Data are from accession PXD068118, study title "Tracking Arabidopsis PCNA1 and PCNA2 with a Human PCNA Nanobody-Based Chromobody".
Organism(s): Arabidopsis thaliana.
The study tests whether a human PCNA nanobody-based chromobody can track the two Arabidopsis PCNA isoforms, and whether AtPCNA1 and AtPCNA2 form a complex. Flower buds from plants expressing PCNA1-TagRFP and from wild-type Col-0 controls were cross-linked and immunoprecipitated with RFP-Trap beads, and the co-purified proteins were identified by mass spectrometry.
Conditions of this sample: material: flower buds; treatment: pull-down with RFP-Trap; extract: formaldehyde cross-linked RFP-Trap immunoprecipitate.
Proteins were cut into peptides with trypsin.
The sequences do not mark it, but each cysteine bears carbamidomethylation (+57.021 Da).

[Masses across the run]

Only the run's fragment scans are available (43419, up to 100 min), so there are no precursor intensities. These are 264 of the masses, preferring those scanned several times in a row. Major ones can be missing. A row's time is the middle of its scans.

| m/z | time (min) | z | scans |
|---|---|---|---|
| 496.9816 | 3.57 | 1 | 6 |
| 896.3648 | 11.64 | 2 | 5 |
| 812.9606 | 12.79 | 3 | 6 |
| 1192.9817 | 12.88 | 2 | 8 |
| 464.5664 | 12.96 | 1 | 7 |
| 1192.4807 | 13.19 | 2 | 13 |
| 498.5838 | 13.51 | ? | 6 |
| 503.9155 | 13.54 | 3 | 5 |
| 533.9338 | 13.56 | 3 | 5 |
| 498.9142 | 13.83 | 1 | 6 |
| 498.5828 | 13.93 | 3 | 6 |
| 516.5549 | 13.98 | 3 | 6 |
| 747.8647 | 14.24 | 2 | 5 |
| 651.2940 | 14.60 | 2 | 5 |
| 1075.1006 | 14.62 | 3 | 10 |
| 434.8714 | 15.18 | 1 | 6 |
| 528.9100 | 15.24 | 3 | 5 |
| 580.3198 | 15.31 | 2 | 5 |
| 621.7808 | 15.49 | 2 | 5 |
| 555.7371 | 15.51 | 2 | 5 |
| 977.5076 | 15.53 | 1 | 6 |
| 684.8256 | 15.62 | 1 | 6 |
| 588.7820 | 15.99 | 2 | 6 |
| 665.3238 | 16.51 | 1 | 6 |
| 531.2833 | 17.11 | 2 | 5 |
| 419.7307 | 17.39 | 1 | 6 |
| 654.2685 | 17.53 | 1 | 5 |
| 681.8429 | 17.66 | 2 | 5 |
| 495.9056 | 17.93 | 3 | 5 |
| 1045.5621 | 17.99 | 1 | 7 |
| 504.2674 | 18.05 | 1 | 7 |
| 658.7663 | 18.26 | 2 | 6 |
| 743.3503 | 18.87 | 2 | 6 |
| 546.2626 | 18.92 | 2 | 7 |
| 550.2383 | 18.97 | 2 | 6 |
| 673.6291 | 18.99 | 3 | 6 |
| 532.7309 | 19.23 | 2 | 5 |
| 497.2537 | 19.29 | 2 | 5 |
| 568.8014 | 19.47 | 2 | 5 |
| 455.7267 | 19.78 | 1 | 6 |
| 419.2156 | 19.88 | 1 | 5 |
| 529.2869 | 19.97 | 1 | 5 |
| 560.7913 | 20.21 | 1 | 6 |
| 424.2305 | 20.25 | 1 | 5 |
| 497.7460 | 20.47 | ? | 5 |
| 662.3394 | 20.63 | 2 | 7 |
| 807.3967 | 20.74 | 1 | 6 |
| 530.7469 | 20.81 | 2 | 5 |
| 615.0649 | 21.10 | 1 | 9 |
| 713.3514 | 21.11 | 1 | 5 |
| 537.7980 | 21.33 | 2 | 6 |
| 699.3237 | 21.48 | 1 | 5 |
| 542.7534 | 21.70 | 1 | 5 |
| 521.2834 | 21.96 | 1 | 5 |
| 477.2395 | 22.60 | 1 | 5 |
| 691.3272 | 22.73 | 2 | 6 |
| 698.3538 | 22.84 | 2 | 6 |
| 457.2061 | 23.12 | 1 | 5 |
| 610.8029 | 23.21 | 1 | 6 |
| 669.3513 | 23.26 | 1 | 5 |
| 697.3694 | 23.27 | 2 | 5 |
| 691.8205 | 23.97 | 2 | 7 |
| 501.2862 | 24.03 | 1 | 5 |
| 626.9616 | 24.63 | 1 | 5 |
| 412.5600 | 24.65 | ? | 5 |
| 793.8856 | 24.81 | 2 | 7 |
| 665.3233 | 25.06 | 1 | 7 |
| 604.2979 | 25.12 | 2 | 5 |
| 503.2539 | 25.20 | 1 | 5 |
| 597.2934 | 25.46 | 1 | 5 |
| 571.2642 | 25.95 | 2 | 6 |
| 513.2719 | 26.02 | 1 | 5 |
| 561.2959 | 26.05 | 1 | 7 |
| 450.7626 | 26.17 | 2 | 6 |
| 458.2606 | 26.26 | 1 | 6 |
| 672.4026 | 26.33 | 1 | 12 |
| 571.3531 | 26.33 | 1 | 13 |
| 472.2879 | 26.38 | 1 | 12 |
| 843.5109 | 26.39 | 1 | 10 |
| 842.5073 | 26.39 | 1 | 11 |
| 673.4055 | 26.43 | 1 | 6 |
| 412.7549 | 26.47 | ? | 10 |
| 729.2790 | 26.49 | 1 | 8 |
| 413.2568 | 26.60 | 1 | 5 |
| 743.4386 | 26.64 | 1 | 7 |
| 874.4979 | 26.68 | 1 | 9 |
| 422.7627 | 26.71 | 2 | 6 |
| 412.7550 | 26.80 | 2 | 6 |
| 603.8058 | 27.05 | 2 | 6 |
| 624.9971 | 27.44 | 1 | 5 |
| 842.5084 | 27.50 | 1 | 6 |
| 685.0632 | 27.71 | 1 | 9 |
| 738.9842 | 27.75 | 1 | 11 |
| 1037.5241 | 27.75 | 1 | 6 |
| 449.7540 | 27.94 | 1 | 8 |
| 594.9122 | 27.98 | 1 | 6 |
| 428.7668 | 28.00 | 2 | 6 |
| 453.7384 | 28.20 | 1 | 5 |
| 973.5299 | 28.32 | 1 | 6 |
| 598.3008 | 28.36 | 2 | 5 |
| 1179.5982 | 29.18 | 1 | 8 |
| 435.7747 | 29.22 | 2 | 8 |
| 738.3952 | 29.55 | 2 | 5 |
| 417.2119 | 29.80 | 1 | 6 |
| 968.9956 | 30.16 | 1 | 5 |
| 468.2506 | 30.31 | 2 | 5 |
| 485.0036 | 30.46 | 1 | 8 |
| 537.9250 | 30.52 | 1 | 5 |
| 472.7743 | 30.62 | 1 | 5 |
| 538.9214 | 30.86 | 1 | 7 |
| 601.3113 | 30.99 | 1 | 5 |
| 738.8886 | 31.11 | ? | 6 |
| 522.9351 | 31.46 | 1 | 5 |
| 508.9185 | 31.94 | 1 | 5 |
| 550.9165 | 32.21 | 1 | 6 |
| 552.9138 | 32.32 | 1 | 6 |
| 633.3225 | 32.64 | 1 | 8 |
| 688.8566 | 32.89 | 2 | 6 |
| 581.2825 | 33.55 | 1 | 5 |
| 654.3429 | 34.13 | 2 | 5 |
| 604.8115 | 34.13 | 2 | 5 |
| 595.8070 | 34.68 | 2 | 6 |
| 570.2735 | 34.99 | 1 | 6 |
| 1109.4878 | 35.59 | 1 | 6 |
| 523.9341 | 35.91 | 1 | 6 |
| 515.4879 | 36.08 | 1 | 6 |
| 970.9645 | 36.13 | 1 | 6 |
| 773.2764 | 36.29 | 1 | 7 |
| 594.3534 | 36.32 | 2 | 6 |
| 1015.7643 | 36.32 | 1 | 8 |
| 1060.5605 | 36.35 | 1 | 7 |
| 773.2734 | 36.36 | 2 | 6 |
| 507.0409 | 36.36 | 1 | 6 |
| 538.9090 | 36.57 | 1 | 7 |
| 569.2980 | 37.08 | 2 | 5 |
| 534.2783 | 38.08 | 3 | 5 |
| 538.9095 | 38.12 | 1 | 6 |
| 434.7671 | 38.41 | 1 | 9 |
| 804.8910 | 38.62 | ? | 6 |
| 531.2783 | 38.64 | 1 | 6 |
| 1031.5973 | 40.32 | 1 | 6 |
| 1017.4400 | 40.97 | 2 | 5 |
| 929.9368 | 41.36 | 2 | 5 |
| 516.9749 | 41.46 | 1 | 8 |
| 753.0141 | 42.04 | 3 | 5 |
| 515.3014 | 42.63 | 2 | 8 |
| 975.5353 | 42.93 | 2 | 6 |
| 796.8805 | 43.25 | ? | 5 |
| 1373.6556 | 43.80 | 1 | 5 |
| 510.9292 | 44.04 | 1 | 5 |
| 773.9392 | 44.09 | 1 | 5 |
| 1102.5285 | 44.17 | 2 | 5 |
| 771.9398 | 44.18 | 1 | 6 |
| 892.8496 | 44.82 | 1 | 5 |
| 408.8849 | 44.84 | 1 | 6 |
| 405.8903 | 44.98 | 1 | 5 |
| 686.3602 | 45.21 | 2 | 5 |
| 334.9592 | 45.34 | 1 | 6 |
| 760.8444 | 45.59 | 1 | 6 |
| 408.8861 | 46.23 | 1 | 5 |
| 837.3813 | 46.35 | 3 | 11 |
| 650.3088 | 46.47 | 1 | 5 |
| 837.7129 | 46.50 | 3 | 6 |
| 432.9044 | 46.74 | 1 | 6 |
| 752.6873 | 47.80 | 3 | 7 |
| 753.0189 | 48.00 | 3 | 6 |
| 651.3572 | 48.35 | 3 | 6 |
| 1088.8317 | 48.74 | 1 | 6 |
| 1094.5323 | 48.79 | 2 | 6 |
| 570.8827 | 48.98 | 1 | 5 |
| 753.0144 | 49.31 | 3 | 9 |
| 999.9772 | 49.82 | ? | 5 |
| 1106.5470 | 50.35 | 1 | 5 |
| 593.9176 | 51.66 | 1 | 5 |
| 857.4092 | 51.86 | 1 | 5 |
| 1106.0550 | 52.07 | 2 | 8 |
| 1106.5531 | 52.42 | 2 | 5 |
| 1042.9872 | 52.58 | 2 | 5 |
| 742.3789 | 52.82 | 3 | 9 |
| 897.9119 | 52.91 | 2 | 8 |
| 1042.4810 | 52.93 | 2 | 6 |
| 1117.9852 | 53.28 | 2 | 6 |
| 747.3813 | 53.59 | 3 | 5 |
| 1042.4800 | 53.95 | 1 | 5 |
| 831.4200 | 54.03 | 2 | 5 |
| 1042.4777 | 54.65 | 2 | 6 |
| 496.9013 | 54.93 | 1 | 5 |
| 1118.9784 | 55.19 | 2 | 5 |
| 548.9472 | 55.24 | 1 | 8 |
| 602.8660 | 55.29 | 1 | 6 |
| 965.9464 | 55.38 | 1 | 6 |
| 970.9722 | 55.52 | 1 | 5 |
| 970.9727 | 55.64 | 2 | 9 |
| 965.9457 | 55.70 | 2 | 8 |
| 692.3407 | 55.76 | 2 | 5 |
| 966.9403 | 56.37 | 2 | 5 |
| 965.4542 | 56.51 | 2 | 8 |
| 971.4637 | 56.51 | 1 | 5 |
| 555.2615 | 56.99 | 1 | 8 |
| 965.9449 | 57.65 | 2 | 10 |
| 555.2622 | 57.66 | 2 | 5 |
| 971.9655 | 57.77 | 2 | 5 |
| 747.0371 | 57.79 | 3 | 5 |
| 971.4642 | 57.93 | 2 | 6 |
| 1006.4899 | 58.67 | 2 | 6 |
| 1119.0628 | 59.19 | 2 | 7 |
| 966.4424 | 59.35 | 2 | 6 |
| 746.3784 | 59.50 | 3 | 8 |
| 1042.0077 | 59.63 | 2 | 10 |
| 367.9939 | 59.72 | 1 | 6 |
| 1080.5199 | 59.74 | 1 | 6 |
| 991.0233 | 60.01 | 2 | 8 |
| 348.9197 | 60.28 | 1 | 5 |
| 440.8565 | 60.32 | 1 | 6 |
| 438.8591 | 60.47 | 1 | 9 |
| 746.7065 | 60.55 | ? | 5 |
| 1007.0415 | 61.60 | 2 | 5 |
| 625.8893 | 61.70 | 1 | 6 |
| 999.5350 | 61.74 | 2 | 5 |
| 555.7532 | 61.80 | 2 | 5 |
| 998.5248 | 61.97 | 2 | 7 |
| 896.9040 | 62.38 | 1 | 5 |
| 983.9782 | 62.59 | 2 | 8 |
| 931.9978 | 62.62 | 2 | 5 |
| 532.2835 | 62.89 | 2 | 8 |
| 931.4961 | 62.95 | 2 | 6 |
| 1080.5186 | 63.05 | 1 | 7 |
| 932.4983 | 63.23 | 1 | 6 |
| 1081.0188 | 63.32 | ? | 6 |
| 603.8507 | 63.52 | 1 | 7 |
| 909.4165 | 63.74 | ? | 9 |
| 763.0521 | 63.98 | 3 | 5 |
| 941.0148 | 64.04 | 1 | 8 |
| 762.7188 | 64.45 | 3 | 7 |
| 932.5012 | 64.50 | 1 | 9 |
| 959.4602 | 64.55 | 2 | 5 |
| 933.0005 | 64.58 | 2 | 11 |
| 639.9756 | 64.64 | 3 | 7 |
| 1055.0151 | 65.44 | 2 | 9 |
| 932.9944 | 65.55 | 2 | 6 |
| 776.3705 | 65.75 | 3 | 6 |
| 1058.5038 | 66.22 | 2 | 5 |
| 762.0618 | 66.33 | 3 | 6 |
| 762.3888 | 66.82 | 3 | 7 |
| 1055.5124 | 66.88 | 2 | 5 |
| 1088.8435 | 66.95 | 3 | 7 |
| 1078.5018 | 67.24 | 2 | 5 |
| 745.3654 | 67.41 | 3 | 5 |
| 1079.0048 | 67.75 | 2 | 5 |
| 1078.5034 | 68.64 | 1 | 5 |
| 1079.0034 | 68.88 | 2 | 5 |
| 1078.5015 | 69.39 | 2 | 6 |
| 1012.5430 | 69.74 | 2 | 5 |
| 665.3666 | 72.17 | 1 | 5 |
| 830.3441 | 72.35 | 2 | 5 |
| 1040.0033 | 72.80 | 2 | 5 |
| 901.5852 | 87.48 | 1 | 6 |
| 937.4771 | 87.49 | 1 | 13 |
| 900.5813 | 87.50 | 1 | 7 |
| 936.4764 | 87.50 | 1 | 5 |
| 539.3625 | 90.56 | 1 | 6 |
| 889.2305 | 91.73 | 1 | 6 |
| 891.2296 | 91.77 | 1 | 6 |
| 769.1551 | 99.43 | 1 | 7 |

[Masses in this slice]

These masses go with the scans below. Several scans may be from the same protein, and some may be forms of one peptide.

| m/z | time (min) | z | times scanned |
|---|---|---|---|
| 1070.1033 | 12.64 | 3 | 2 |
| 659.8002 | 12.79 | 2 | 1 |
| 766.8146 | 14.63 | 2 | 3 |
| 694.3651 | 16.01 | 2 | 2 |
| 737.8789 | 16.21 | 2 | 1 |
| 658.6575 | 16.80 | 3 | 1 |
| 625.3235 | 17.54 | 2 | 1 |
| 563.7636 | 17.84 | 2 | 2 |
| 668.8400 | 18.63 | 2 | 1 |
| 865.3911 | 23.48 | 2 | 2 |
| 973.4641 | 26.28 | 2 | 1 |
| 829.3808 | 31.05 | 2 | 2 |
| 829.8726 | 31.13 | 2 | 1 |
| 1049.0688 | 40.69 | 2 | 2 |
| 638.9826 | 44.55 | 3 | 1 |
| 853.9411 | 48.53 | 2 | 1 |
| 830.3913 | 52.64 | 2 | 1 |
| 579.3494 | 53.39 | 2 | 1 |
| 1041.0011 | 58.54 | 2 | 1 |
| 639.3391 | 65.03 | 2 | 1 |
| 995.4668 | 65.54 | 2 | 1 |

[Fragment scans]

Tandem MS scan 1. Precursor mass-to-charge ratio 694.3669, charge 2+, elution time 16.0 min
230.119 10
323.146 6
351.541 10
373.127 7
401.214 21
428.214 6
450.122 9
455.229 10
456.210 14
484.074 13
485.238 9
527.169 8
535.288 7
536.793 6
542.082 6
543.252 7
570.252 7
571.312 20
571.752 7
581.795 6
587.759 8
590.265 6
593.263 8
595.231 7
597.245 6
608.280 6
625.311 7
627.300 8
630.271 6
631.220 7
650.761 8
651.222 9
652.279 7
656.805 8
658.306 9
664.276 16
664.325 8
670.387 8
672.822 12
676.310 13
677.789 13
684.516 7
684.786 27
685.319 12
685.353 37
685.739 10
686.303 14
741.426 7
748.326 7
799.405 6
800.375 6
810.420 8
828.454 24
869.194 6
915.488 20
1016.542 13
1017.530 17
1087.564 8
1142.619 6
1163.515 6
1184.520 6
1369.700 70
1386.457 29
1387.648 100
Leading candidate: QTAATSSAVVAPER - 99%
From: Large ribosomal subunit protein uL15c (RPL15, P25873)
Annotated peaks: y3 = 401.214 | b5-H2O = 455.229 | b5-NH3 = 456.210 | y11-H2O 2+ = 535.288 | y5 = 571.312 | b7-NH3 = 630.271 | y6 = 670.387 | precursor-H2O 2+ = 685.353 | y7 = 741.426 | b9-H2O = 799.405 | b9-NH3 = 800.375 | y8 = 828.454 | y9 = 915.488 | y10 = 1016.542 | y11 = 1087.564

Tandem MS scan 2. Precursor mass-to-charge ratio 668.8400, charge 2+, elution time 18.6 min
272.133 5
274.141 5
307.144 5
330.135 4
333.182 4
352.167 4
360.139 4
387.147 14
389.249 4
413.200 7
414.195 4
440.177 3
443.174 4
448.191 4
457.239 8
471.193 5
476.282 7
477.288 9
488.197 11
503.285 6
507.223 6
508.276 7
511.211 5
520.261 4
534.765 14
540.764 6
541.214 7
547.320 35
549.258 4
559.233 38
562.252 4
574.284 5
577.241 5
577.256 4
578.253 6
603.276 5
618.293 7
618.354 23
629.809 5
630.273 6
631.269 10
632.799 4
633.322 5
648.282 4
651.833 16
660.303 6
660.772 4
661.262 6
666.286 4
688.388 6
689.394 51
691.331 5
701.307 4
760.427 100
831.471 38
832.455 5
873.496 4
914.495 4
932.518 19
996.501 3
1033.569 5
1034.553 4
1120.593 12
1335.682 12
Leading candidate: SESTTAAAAASTIR - 99%
From: Large ribosomal subunit protein uL29m (AT9943_LOCUS622, A0A5S9T5N7)
Annotated peaks: int(TTA) = 274.141 | b4-H2O = 387.147 | y3 = 389.249 | y4 = 476.282 | b5-H2O = 488.197 | y11-H2O 2+ = 508.276 | y5 = 547.320 | b6-H2O = 559.233 | b6 = 577.241 | y6 = 618.354 | b7-H2O = 630.273 | b7 = 648.282 | y7 = 689.394 | b8-H2O = 701.307 | y8 = 760.427 | y9 = 831.471 | y10-H2O = 914.495 | y10 = 932.518 | y11 = 1033.569 | y12 = 1120.593

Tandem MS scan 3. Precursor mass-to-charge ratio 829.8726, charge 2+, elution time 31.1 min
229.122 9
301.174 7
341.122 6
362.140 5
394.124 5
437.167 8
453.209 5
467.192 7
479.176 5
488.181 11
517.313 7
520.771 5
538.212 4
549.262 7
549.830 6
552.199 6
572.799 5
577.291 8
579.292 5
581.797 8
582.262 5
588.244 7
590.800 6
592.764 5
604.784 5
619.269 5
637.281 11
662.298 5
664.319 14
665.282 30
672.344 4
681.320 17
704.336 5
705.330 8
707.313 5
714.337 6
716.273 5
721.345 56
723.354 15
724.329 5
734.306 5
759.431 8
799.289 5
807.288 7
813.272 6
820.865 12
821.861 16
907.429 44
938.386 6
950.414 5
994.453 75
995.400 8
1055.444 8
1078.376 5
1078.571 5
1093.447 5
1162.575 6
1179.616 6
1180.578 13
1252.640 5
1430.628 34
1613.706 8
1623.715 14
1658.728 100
Leading candidate: LDTGN[Deamidated]YSWGSEATTR - 75%
From: Small ribosomal subunit protein eS8z (RPS8A, Q93VG5), if the peptide is right
Annotated peaks: b2 = 229.122 | int(TGN[Deamidated]Y) = 437.167 | y5 = 577.291 | a6 = 637.281 | y6 = 664.319 | b6 = 665.282 | y13-NH3 2+ = 707.313 | y7 = 721.345 | b7-H2O = 734.306 | precursor-H2O 2+ = 820.865 | y8 = 907.429 | b8 = 938.386 | y9 = 994.453 | b9 = 995.400 | y13 = 1430.628 | precursor = 1658.728

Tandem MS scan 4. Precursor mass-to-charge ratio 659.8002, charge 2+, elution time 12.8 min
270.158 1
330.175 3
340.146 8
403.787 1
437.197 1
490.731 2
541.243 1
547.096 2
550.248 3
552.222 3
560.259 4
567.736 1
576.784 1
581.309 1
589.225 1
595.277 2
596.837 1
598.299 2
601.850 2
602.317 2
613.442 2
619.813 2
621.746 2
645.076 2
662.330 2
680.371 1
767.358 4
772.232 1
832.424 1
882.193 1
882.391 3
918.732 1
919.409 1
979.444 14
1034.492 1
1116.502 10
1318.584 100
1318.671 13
Leading candidate: MAHPDGEYATAR - 90%
From: Glycolate oxidase 1 (GLO1, Q9LRR9) (or a close relative)
Annotated peaks: y3-NH3 = 330.175 | b3 = 340.146 | b4 = 437.197 | y10-NH3 2+ = 550.248 | b5 = 552.222 | y5 = 581.309 | y7 = 767.358 | y8 = 882.391 | y9 = 979.444 | y10 = 1116.502 | precursor = 1318.584

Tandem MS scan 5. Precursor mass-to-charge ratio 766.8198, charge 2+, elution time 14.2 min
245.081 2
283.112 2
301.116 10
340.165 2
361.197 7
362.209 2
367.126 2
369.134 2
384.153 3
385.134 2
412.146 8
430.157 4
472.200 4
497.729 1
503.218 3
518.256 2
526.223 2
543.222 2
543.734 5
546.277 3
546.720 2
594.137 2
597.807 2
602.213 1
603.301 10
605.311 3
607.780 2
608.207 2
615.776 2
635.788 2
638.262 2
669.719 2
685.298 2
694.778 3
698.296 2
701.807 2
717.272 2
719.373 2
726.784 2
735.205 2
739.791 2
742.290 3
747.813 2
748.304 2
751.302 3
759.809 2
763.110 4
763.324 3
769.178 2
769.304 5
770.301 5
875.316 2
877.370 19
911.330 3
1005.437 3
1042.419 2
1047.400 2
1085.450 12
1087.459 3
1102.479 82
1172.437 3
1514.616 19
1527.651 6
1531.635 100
Leading candidate: EN[Deamidated]GQPQNCGGQWR selected as M+1 - 90%
From: Filaggrin-2 (FLG2, Q5D862, Homo sapiens), a common contaminant
Annotated peaks: b2 = 245.081 | int(N[Deamidated]GQ) = 301.116 | y2 = 361.197 | b4-H2O = 412.146 | b4 = 430.157 | y8 2+ = 503.218 | y9-NH3 2+ = 543.222 | y4 = 546.277 | y5 = 603.301 | y10 2+ = 615.776 | y12 2+ = 701.807 | b7-H2O = 751.302 | y6 = 763.324 | b7 = 769.304 | b7 13C = 770.301 | y7 = 877.370 | b8-H2O = 911.330 | y8 = 1005.437 | y9-NH3 = 1085.450 | y9 = 1102.479 | precursor = 1531.635

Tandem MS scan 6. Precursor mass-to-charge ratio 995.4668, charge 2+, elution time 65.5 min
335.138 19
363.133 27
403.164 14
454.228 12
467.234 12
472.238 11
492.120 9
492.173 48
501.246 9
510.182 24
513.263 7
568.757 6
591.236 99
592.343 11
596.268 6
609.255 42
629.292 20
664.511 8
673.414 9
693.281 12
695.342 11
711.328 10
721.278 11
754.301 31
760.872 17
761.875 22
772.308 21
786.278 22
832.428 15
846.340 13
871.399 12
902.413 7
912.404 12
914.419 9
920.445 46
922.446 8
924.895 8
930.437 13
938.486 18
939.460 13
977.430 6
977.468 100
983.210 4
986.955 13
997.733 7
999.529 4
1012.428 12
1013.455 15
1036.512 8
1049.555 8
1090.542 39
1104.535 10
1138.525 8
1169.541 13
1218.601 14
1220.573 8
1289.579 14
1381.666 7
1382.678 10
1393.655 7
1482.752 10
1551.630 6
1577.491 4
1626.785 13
Leading candidate: TGAEEVYQLGPLNEYER and a sodium ion in place of a proton (+21.982 Da), position not fixed by the fragments - 90%
From: Malate dehydrogenase 2, peroxisomal (PMDH2, Q9ZP05)
Annotated peaks: b4-H2O = 363.133 | int(PLNE) = 454.228 | y3 = 467.234 | b5-H2O = 492.173 | b5 = 510.182 | b6-H2O = 591.236 | y4 = 596.268 | b6 = 609.255 | y5-NH3 = 693.281 | b7-H2O = 754.301 | b7 = 772.308 | y7 = 920.445 | y8 = 977.468 | precursor-NH3 2+ = 986.955 | b9 = 1013.455 | y9 = 1090.542 | y10 = 1218.601 | y11 = 1381.666 | y11 13C = 1382.678

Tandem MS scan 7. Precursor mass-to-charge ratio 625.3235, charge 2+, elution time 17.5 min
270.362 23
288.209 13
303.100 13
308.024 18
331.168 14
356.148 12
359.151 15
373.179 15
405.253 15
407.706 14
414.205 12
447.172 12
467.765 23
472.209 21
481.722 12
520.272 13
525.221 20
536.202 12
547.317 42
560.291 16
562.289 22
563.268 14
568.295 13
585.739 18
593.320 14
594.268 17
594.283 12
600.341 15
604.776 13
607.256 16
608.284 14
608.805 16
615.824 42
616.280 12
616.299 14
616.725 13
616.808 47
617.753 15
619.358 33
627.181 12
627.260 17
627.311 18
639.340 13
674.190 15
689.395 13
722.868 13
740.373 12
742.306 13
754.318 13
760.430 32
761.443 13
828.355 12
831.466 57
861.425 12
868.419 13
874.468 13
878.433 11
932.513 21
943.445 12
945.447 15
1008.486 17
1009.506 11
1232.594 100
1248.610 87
Relative to scan 2, the neutral mass is about 87.03 Da lighter. Shared peaks include that scan's y5, y7, y8, y9 and y10.
Leading candidate: ESTTAAAAASTIR - 90%
From: Large ribosomal subunit protein uL29m (AT9943_LOCUS622, A0A5S9T5N7)
Annotated peaks: y5 = 547.317 | y6-H2O = 600.341 | precursor-NH3 2+ = 616.808 | y7 = 689.395 | y8 = 760.430 | y9 = 831.466 | y10 = 932.513

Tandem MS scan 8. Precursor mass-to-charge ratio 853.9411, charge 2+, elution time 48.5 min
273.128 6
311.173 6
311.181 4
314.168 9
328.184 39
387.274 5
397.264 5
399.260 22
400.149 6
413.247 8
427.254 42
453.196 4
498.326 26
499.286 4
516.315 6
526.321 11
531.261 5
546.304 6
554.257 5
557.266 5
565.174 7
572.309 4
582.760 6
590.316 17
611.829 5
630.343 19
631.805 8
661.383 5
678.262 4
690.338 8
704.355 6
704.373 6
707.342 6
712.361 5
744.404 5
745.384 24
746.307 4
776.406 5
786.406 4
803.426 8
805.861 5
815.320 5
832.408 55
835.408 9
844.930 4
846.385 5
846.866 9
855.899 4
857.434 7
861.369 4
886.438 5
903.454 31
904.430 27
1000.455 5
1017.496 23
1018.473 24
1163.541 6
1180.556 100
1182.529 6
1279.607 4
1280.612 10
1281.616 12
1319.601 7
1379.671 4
Leading candidate: VLDVVYNASNN[Deamidated]ELVR selected as M+1 - 90%
From: Small ribosomal subunit protein eS8z (RPS8A, Q93VG5)
Annotated peaks: int(DVV) = 314.168 | b3 = 328.184 | y3 = 387.274 | a4 = 399.260 | b4 = 427.254 | a5 = 498.326 | y4-NH3 = 499.286 | y4 = 516.315 | b5 = 526.321 | y11-NH3 2+ = 631.805 | y6 = 745.384 | b7-NH3 = 786.406 | b7 = 803.426 | y7 = 832.408 | precursor-NH3 2+ = 844.930 | b8-NH3 = 857.434 | y8-NH3 = 886.438 | y8 = 903.454 | y9-NH3 = 1000.455 | y9 = 1017.496 | y10-NH3 = 1163.541 | y10 = 1180.556 | y11 = 1279.607 | y11 13C = 1280.612 | y11 13C2 = 1281.616 | b12 = 1319.601

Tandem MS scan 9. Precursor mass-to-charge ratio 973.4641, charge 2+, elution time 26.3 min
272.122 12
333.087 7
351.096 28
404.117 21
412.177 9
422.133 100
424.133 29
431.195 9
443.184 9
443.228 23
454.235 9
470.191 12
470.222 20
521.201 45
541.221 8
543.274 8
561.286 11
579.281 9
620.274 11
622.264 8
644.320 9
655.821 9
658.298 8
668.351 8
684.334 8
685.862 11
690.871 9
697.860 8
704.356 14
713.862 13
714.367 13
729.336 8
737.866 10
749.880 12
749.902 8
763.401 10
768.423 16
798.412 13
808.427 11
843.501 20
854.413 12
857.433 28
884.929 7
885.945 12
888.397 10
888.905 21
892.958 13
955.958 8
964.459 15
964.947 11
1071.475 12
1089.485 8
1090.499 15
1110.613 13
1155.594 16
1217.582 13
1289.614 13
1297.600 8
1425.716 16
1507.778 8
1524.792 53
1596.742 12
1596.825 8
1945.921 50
Leading candidate: VAEN[Deamidated]GSVAKPVTGDVVAN[Deamidated]GC - 85%
From: YTH domain-containing protein ECT2 (ECT2, Q9LJE5)
Annotated peaks: int(GDV) = 272.122 | y3-H2O = 333.087 | y3 = 351.096 | y4 = 422.133 | int(PVTGD) = 470.222 | y5 = 521.201 | b6-H2O = 541.221 | y6 = 620.274 | b7 = 658.298 | b15-H2O 2+ = 704.356 | b8 = 729.336 | y15 2+ = 737.866 | b17 2+ = 798.412 | b9 = 857.433 | y18 2+ = 888.397 | precursor-H2O 2+ = 964.459 | precursor-NH3 2+ = 964.947 | y11-H2O = 1071.475 | y11 = 1089.485 | y12 = 1217.582 | b15 = 1425.716 | b16-NH3 = 1507.778 | b16 = 1524.792 | precursor = 1945.921

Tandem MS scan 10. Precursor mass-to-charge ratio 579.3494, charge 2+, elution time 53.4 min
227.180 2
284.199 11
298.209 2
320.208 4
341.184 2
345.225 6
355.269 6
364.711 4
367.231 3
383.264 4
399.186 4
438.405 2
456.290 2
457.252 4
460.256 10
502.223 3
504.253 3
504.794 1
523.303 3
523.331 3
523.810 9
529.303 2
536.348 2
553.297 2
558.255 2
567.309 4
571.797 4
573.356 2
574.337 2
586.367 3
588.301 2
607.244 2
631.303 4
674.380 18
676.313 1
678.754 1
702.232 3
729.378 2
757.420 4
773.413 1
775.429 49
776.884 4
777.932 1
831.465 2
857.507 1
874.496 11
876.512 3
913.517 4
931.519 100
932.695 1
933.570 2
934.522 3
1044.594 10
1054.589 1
Leading candidate: LLGVTTLDVAR - 99%
From: Malate dehydrogenase 2, peroxisomal (PMDH2, Q9ZP05)
Annotated peaks: b3 = 284.199 | y3 = 345.225 | a4 = 355.269 | b4 = 383.264 | y9-H2O 2+ = 457.252 | y4 = 460.256 | y6 = 674.380 | y7-H2O = 757.420 | y7 = 775.429 | y8 = 874.496 | y9-H2O = 913.517 | y9 = 931.519 | y10 = 1044.594

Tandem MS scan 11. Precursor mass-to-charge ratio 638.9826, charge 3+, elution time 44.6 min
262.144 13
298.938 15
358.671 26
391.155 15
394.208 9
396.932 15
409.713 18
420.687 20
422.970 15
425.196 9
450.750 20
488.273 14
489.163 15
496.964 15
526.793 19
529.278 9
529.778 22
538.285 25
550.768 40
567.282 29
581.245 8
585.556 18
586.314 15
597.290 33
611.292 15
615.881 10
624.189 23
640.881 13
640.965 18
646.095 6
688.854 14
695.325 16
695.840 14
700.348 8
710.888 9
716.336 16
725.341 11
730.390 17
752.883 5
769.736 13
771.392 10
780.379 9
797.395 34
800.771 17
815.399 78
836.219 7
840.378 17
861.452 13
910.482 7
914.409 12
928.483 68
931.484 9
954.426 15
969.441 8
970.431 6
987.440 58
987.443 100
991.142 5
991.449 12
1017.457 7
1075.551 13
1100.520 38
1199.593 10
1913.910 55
Leading candidate: EKVNNMVLFDQATYDK - 99%
From: Small ribosomal subunit protein eS25x (RPS25D, Q8GYL5) (or a close relative)
Annotated peaks: y2 = 262.144 | b6 2+ = 358.671 | y7 2+ = 420.687 | y3 = 425.196 | b9-H2O 2+ = 529.278 | b9-NH3 2+ = 529.778 | b9 2+ = 538.285 | y9 2+ = 550.768 | b5-H2O = 567.282 | y5 = 597.290 | b6 = 716.336 | y6 = 725.341 | b7-H2O = 797.395 | b7 = 815.399 | y7 = 840.378 | b8-H2O = 910.482 | b8 = 928.483 | y8-H2O = 969.441 | y8-NH3 = 970.431 | y8 = 987.443 | b9 = 1075.551 | y9 = 1100.520 | y10 = 1199.593

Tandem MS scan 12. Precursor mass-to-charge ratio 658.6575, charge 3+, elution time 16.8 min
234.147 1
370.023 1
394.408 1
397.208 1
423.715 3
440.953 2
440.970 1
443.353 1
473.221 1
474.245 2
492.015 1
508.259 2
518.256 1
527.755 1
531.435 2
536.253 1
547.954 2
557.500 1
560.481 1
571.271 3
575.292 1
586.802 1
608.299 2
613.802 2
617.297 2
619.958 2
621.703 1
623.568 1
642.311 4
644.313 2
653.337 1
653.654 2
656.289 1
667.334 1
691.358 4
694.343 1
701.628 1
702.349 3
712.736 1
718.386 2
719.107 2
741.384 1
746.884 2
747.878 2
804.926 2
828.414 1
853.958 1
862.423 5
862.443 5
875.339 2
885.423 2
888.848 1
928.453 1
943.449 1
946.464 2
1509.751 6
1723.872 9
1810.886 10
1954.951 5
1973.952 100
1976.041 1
Leading candidate: YSDVQRPVSGSGVASSYSK - 99%
From: YTH domain-containing protein ECT2 (ECT2, Q9LJE5)
Annotated peaks: y2 = 234.147 | y3 = 397.208 | b7 2+ = 423.715 | y5 = 571.271 | y17 3+ = 575.292 | b12-H2O 2+ = 608.299 | b12 2+ = 617.297 | y6 = 642.311 | y14 2+ = 691.358 | b14 2+ = 702.349 | y7 = 741.384 | y15-NH3 2+ = 746.884 | y16 2+ = 804.926 | b7-H2O = 828.414 | y17 2+ = 862.443 | y9 = 885.423 | b8-NH3 = 928.453 | y15 = 1509.751 | y17 = 1723.872 | y18 = 1810.886 | precursor = 1973.952

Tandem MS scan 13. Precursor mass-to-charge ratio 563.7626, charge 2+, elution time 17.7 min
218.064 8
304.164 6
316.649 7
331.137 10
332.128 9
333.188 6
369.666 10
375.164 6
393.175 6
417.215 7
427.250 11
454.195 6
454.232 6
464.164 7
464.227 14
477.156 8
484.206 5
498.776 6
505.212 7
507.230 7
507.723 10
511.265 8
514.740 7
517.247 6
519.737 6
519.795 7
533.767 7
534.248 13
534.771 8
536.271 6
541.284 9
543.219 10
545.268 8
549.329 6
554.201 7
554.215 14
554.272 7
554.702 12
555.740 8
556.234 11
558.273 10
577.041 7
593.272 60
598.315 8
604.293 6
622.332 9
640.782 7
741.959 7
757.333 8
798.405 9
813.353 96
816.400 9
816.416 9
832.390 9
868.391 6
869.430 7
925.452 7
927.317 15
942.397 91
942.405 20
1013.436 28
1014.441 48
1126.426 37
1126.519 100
Leading candidate: IAEGYEMASR - 99%
From: T-complex protein 1 subunit epsilon (CCT5, O04450)
Annotated peaks: int(EMA) = 332.128 | y3 = 333.188 | y6-H2O 2+ = 369.666 | y4 = 464.227 | b5 = 534.248 | y5 = 593.272 | y7 = 813.353 | y8 = 942.397 | y9 = 1013.436 | precursor = 1126.519

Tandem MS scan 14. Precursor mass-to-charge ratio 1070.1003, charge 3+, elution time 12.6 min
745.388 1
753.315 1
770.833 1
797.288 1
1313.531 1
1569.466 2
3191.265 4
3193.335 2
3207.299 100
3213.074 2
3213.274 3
Leading candidate: GGQGHGCVSGGQPSGCGQPESN[Deamidated]PCSQSYSQR - 15% / GGQGHGCVSGGQPSGCGQPESNPCSQSYSQ[Deamidated]R - 10% / GGQGHGCVSGGQPSGCGQPESNPCSQ[Deamidated]SYSQR - 10% / GGQGHGCVSGGQPSGCGQPESNPCSQSYSQR selected as M+1 - 10%
From: Filaggrin-2 (FLG2, Q5D862, Homo sapiens), a common contaminant, if the peptide is right
Annotated peaks, assuming the first: b8 = 753.315 | y13 2+ = 770.833

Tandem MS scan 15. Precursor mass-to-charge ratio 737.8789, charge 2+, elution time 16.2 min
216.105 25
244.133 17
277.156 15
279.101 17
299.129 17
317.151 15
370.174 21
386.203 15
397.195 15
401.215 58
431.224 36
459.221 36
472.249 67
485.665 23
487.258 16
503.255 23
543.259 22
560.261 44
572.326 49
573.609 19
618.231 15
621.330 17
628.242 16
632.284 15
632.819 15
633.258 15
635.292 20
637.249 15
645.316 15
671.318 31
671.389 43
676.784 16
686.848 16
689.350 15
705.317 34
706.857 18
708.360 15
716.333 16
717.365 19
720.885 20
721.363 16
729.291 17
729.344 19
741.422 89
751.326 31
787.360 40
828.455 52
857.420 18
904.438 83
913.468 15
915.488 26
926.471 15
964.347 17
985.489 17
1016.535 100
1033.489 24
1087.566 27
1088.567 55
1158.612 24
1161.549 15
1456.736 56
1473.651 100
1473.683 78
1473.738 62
Compared with scan 1, the neutral mass is about 87.02 Da heavier. Recurring here: that scan's y3, y7, y8, y9, y10 and y11.
Leading candidate: SQTAATSSAVVAPER - 99%
From: Large ribosomal subunit protein uL15c (RPL15, P25873)
Annotated peaks: b3 = 317.151 | b4-H2O = 370.174 | y3 = 401.215 | a5 = 431.224 | b5 = 459.221 | y4 = 472.249 | b6 = 560.261 | y13-H2O 2+ = 621.330 | b8-H2O = 716.333 | y7 = 741.422 | b9-H2O = 787.360 | y8 = 828.455 | b10 = 904.438 | y9 = 915.488 | b11-H2O = 985.489 | y10 = 1016.535 | y11 = 1087.566 | y12 = 1158.612

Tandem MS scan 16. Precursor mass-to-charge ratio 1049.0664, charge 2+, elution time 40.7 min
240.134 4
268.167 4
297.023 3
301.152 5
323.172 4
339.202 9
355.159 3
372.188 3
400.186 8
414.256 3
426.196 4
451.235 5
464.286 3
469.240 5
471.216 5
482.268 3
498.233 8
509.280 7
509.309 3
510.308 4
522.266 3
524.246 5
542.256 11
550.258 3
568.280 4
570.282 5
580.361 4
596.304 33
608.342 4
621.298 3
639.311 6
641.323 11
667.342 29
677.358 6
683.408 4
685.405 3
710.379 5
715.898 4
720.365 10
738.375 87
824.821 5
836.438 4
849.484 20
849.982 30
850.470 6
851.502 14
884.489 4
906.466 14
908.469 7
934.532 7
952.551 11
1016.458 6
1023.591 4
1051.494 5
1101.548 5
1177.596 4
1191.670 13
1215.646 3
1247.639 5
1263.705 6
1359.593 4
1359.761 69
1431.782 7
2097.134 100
Leading candidate: GGDVAPVAAPAPAATPAPTAAVPK - 90%
From: Large ribosomal subunit protein eL19x (RPL19A, Q9SRX2)
Annotated peaks: int(AAP) = 240.134 | int(VAP) = 268.167 | int(APVA) = 339.202 | a5 = 372.188 | b5 = 400.186 | b7 = 596.304 | b8 = 667.342 | y7 = 683.408 | a9 = 710.379 | y16 2+ = 715.898 | b9-H2O = 720.365 | b9 = 738.375 | y19 2+ = 849.484 | y19 2+ 13C = 849.982 | y9 = 851.502 | b11 = 906.466 | y21 2+ = 934.532 | y10 = 952.551 | y11 = 1023.591 | y13 = 1191.670 | y15 = 1359.761 | precursor = 2097.134

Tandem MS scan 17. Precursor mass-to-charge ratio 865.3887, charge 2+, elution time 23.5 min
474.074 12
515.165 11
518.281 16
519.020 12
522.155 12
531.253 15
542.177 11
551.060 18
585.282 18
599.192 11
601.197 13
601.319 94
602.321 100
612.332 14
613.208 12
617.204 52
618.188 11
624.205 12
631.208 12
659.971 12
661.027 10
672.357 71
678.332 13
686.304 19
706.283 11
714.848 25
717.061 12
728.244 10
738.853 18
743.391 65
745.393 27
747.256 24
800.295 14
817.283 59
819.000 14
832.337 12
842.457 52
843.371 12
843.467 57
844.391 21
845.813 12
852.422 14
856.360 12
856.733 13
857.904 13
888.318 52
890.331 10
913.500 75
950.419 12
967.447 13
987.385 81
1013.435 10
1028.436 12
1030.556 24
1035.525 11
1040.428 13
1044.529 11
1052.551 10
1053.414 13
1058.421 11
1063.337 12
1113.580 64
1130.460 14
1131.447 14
Leading candidate: DGEEGEEAAVAAPEEVK - 90%
From: Small ribosomal subunit protein eS8z (RPS8A, Q93VG5)
Annotated peaks: b6-H2O = 599.192 | y5 = 601.319 | b6 = 617.204 | y6 = 672.357 | y14 2+ = 714.848 | b7-H2O = 728.244 | y7 = 743.391 | b8 = 817.283 | y8 = 842.457 | b9 = 888.318 | y9 = 913.500 | b10 = 987.385 | b11-H2O = 1040.428 | b11 = 1058.421 | y11 = 1113.580

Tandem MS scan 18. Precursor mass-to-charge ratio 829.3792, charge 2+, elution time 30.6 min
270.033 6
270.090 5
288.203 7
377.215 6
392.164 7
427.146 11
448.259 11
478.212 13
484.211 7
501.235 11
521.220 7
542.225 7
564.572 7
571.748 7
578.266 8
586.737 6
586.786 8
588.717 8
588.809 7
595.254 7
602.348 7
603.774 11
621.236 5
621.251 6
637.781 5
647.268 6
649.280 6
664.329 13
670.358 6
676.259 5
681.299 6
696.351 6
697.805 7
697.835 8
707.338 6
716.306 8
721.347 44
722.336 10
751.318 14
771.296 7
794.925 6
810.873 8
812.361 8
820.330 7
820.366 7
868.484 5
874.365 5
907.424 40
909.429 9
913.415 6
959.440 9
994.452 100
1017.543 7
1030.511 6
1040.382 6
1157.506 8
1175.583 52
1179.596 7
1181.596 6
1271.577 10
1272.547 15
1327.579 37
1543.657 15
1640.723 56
Leading candidate: LDTGNYSWGSEATTR - 99%
From: Small ribosomal subunit protein eS8z (RPS8A, Q93VG5)
Annotated peaks: y3 = 377.215 | y4 = 448.259 | b5-NH3 = 484.211 | b5 = 501.235 | b6-NH3 = 647.268 | y6 = 664.329 | y7 = 721.347 | b7 = 751.318 | precursor-H2O 2+ = 820.366 | y8 = 907.424 | y9 = 994.452 | y10 = 1157.506 | y11 = 1271.577

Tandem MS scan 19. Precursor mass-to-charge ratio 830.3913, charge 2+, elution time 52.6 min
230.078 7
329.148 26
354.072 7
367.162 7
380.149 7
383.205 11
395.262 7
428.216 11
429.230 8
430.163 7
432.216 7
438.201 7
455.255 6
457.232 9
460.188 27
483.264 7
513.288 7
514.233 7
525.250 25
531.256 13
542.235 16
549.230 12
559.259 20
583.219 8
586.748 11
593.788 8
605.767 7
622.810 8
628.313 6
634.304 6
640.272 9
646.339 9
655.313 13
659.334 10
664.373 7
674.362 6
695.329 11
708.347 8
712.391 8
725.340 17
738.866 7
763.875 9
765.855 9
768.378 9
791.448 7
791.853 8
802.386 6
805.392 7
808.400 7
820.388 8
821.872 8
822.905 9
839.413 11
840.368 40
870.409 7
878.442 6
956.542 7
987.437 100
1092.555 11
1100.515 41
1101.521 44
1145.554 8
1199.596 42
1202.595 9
Leading candidate: unidentified

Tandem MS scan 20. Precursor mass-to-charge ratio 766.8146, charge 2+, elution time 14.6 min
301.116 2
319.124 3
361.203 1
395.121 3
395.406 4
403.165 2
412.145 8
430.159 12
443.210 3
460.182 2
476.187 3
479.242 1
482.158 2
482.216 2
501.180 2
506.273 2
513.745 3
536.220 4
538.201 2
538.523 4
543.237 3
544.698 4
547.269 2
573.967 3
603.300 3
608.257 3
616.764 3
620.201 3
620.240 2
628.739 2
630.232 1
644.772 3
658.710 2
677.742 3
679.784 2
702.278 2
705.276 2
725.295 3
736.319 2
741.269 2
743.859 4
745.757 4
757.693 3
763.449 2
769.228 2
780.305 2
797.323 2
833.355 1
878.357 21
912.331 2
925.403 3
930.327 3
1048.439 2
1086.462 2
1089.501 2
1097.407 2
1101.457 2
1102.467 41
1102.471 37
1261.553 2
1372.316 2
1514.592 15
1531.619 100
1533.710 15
Leading candidate: ENGQ[Deamidated]PQN[Deamidated]CGGQWR - 50% / EN[Deamidated]GQPQN[Deamidated]CGGQWR - 45%
The doubt is over which residue is modified.
From: Filaggrin-2 (FLG2, Q5D862, Homo sapiens), a common contaminant
Annotated peaks, assuming the first: b3 = 301.116 | y2 = 361.203 | b4-H2O = 412.145 | b4 = 430.159 | y5 = 603.300 | y10-NH3 2+ = 608.257 | y10 2+ = 616.764 | y7 = 878.357 | b8-H2O = 912.331 | b8 = 930.327 | y9-NH3 = 1086.462

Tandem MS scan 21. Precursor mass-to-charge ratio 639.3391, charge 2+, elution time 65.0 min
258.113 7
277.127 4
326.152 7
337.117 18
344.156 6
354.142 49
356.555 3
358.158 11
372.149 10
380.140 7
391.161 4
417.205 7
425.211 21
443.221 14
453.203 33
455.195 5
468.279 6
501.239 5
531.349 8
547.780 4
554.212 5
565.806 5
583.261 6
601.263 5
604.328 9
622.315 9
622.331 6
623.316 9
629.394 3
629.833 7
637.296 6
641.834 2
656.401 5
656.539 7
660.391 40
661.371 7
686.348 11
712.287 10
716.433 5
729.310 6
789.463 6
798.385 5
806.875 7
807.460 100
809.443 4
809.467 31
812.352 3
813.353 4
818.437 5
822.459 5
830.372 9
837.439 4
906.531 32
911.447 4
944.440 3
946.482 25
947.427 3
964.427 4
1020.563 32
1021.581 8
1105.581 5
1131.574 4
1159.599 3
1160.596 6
Leading candidate: EQNVFETLIGK - 99%
From: T-complex protein 1 subunit epsilon (CCT5, O04450)
Annotated peaks: b2 = 258.113 | a3 = 344.156 | b3-H2O = 354.142 | b3 = 372.149 | b4-H2O = 453.203 | y5 = 531.349 | y10-H2O 2+ = 565.806 | b5-NH3 = 601.263 | y6 = 660.391 | b6-H2O = 729.310 | y7-H2O = 789.463 | y7 = 807.460 | b7-H2O = 830.372 | y8 = 906.531 | b8-NH3 = 944.440 | y9 = 1020.563 | b10 = 1131.574

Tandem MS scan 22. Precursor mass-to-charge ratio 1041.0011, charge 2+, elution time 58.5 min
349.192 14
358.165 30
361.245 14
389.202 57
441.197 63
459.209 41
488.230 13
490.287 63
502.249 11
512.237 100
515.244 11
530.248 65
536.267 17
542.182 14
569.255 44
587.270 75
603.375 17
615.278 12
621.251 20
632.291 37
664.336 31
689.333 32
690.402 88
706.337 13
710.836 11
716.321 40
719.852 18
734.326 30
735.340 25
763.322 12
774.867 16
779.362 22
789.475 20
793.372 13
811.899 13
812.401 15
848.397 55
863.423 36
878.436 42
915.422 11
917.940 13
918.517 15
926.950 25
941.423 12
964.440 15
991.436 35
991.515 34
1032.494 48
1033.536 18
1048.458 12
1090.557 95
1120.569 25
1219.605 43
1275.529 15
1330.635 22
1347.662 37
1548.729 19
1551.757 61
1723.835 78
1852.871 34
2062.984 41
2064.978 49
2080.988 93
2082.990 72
Leading candidate: DIETAGFQEGDEVSLETLK - 99%
From: Large ribosomal subunit protein uL15c (RPL15, P25873)
Annotated peaks: b3 = 358.165 | y3 = 361.245 | b4-H2O = 441.197 | b4 = 459.209 | y4 = 490.287 | a5 = 502.249 | b5-H2O = 512.237 | b5 = 530.248 | b6-H2O = 569.255 | b6 = 587.270 | y5 = 603.375 | y6 = 690.402 | a7 = 706.337 | b7-H2O = 716.321 | b7 = 734.326 | y7 = 789.475 | y15 2+ = 811.899 | y15 2+ 13C = 812.401 | y17-H2O 2+ = 917.940 | y8 = 918.517 | y17 2+ = 926.950 | b9 = 991.436 | precursor-NH3 2+ = 1032.494 | y9 = 1033.536 | b10 = 1048.458 | y10 = 1090.557 | y11 = 1219.605 | y12-NH3 = 1330.635 | y12 = 1347.662 | y14 = 1551.757 | y16 = 1723.835 | y17 = 1852.871 | precursor = 2080.988

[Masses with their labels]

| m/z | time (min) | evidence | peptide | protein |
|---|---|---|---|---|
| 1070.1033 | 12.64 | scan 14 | GGQGHGCVSGGQPSGCGQPESN[Deamidated]PCSQSYSQR (only a guess) | FLG2 of Homo sapiens, a contaminant, if the peptide is right |
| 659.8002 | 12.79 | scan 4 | MAHPDGEYATAR | GLO1 (or a close relative) |
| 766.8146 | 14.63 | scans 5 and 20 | EN[Deamidated]GQPQNCGGQWR selected as M+1 | FLG2 of Homo sapiens, a contaminant |
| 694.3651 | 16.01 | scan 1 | QTAATSSAVVAPER | RPL15 |
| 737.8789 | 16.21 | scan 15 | SQTAATSSAVVAPER | RPL15 |
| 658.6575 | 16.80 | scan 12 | YSDVQRPVSGSGVASSYSK | ECT2 |
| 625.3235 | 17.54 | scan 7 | ESTTAAAAASTIR | Large ribosomal subunit protein uL29m (A0A5S9T5N7) |
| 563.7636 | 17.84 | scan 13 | IAEGYEMASR | CCT5 |
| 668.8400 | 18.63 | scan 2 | SESTTAAAAASTIR | Large ribosomal subunit protein uL29m (A0A5S9T5N7) |
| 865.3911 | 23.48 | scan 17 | DGEEGEEAAVAAPEEVK | RPS8A |
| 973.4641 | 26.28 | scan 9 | VAEN[Deamidated]GSVAKPVTGDVVAN[Deamidated]GC | ECT2 |
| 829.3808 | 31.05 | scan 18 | LDTGNYSWGSEATTR | RPS8A |
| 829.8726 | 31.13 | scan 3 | LDTGN[Deamidated]YSWGSEATTR (uncertain) | RPS8A, if the peptide is right |
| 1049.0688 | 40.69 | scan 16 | GGDVAPVAAPAPAATPAPTAAVPK | RPL19A |
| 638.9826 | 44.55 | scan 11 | EKVNNMVLFDQATYDK | RPS25D (or a close relative) |
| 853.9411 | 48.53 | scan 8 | VLDVVYNASNN[Deamidated]ELVR selected as M+1 | RPS8A |
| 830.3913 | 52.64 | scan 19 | not assigned | - |
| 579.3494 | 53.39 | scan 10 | LLGVTTLDVAR | PMDH2 |
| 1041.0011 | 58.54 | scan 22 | DIETAGFQEGDEVSLETLK | RPL15 |
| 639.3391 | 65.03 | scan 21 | EQNVFETLIGK | CCT5 |
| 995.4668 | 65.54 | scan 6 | TGAEEVYQLGPLNEYER plus a sodium ion in place of a proton (+21.982 Da), site not determined | PMDH2 |

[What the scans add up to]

- Scans 1, 15 and 22: 3 peptides of Large ribosomal subunit protein uL15c (RPL15, P25873). These scans cover residues 66-80 and 165-183 of its 277 residues.
- Scans 2 and 7: 2 peptides of Large ribosomal subunit protein uL29m (AT9943_LOCUS622, A0A5S9T5N7). These scans cover residues 19-32 of its 144 residues.
- Scans 6 and 10: 2 peptides of Malate dehydrogenase 2, peroxisomal (PMDH2, Q9ZP05). These scans cover residues 184-194 and 315-331 of its 354 residues.
- Scans 8, 17 and 18: 3 peptides of Small ribosomal subunit protein eS8z (RPS8A, Q93VG5). These scans cover residues 61-75, 79-93 and 135-151 of its 222 residues. Scan 3 may belong here too.
- Scans 9 and 12: 2 peptides of YTH domain-containing protein ECT2 (ECT2, Q9LJE5). These scans cover residues 260-278 and 648-667 of its 667 residues.
- Scans 13 and 21: 2 peptides of T-complex protein 1 subunit epsilon (CCT5, O04450). These scans cover residues 129-138 and 499-509 of its 535 residues.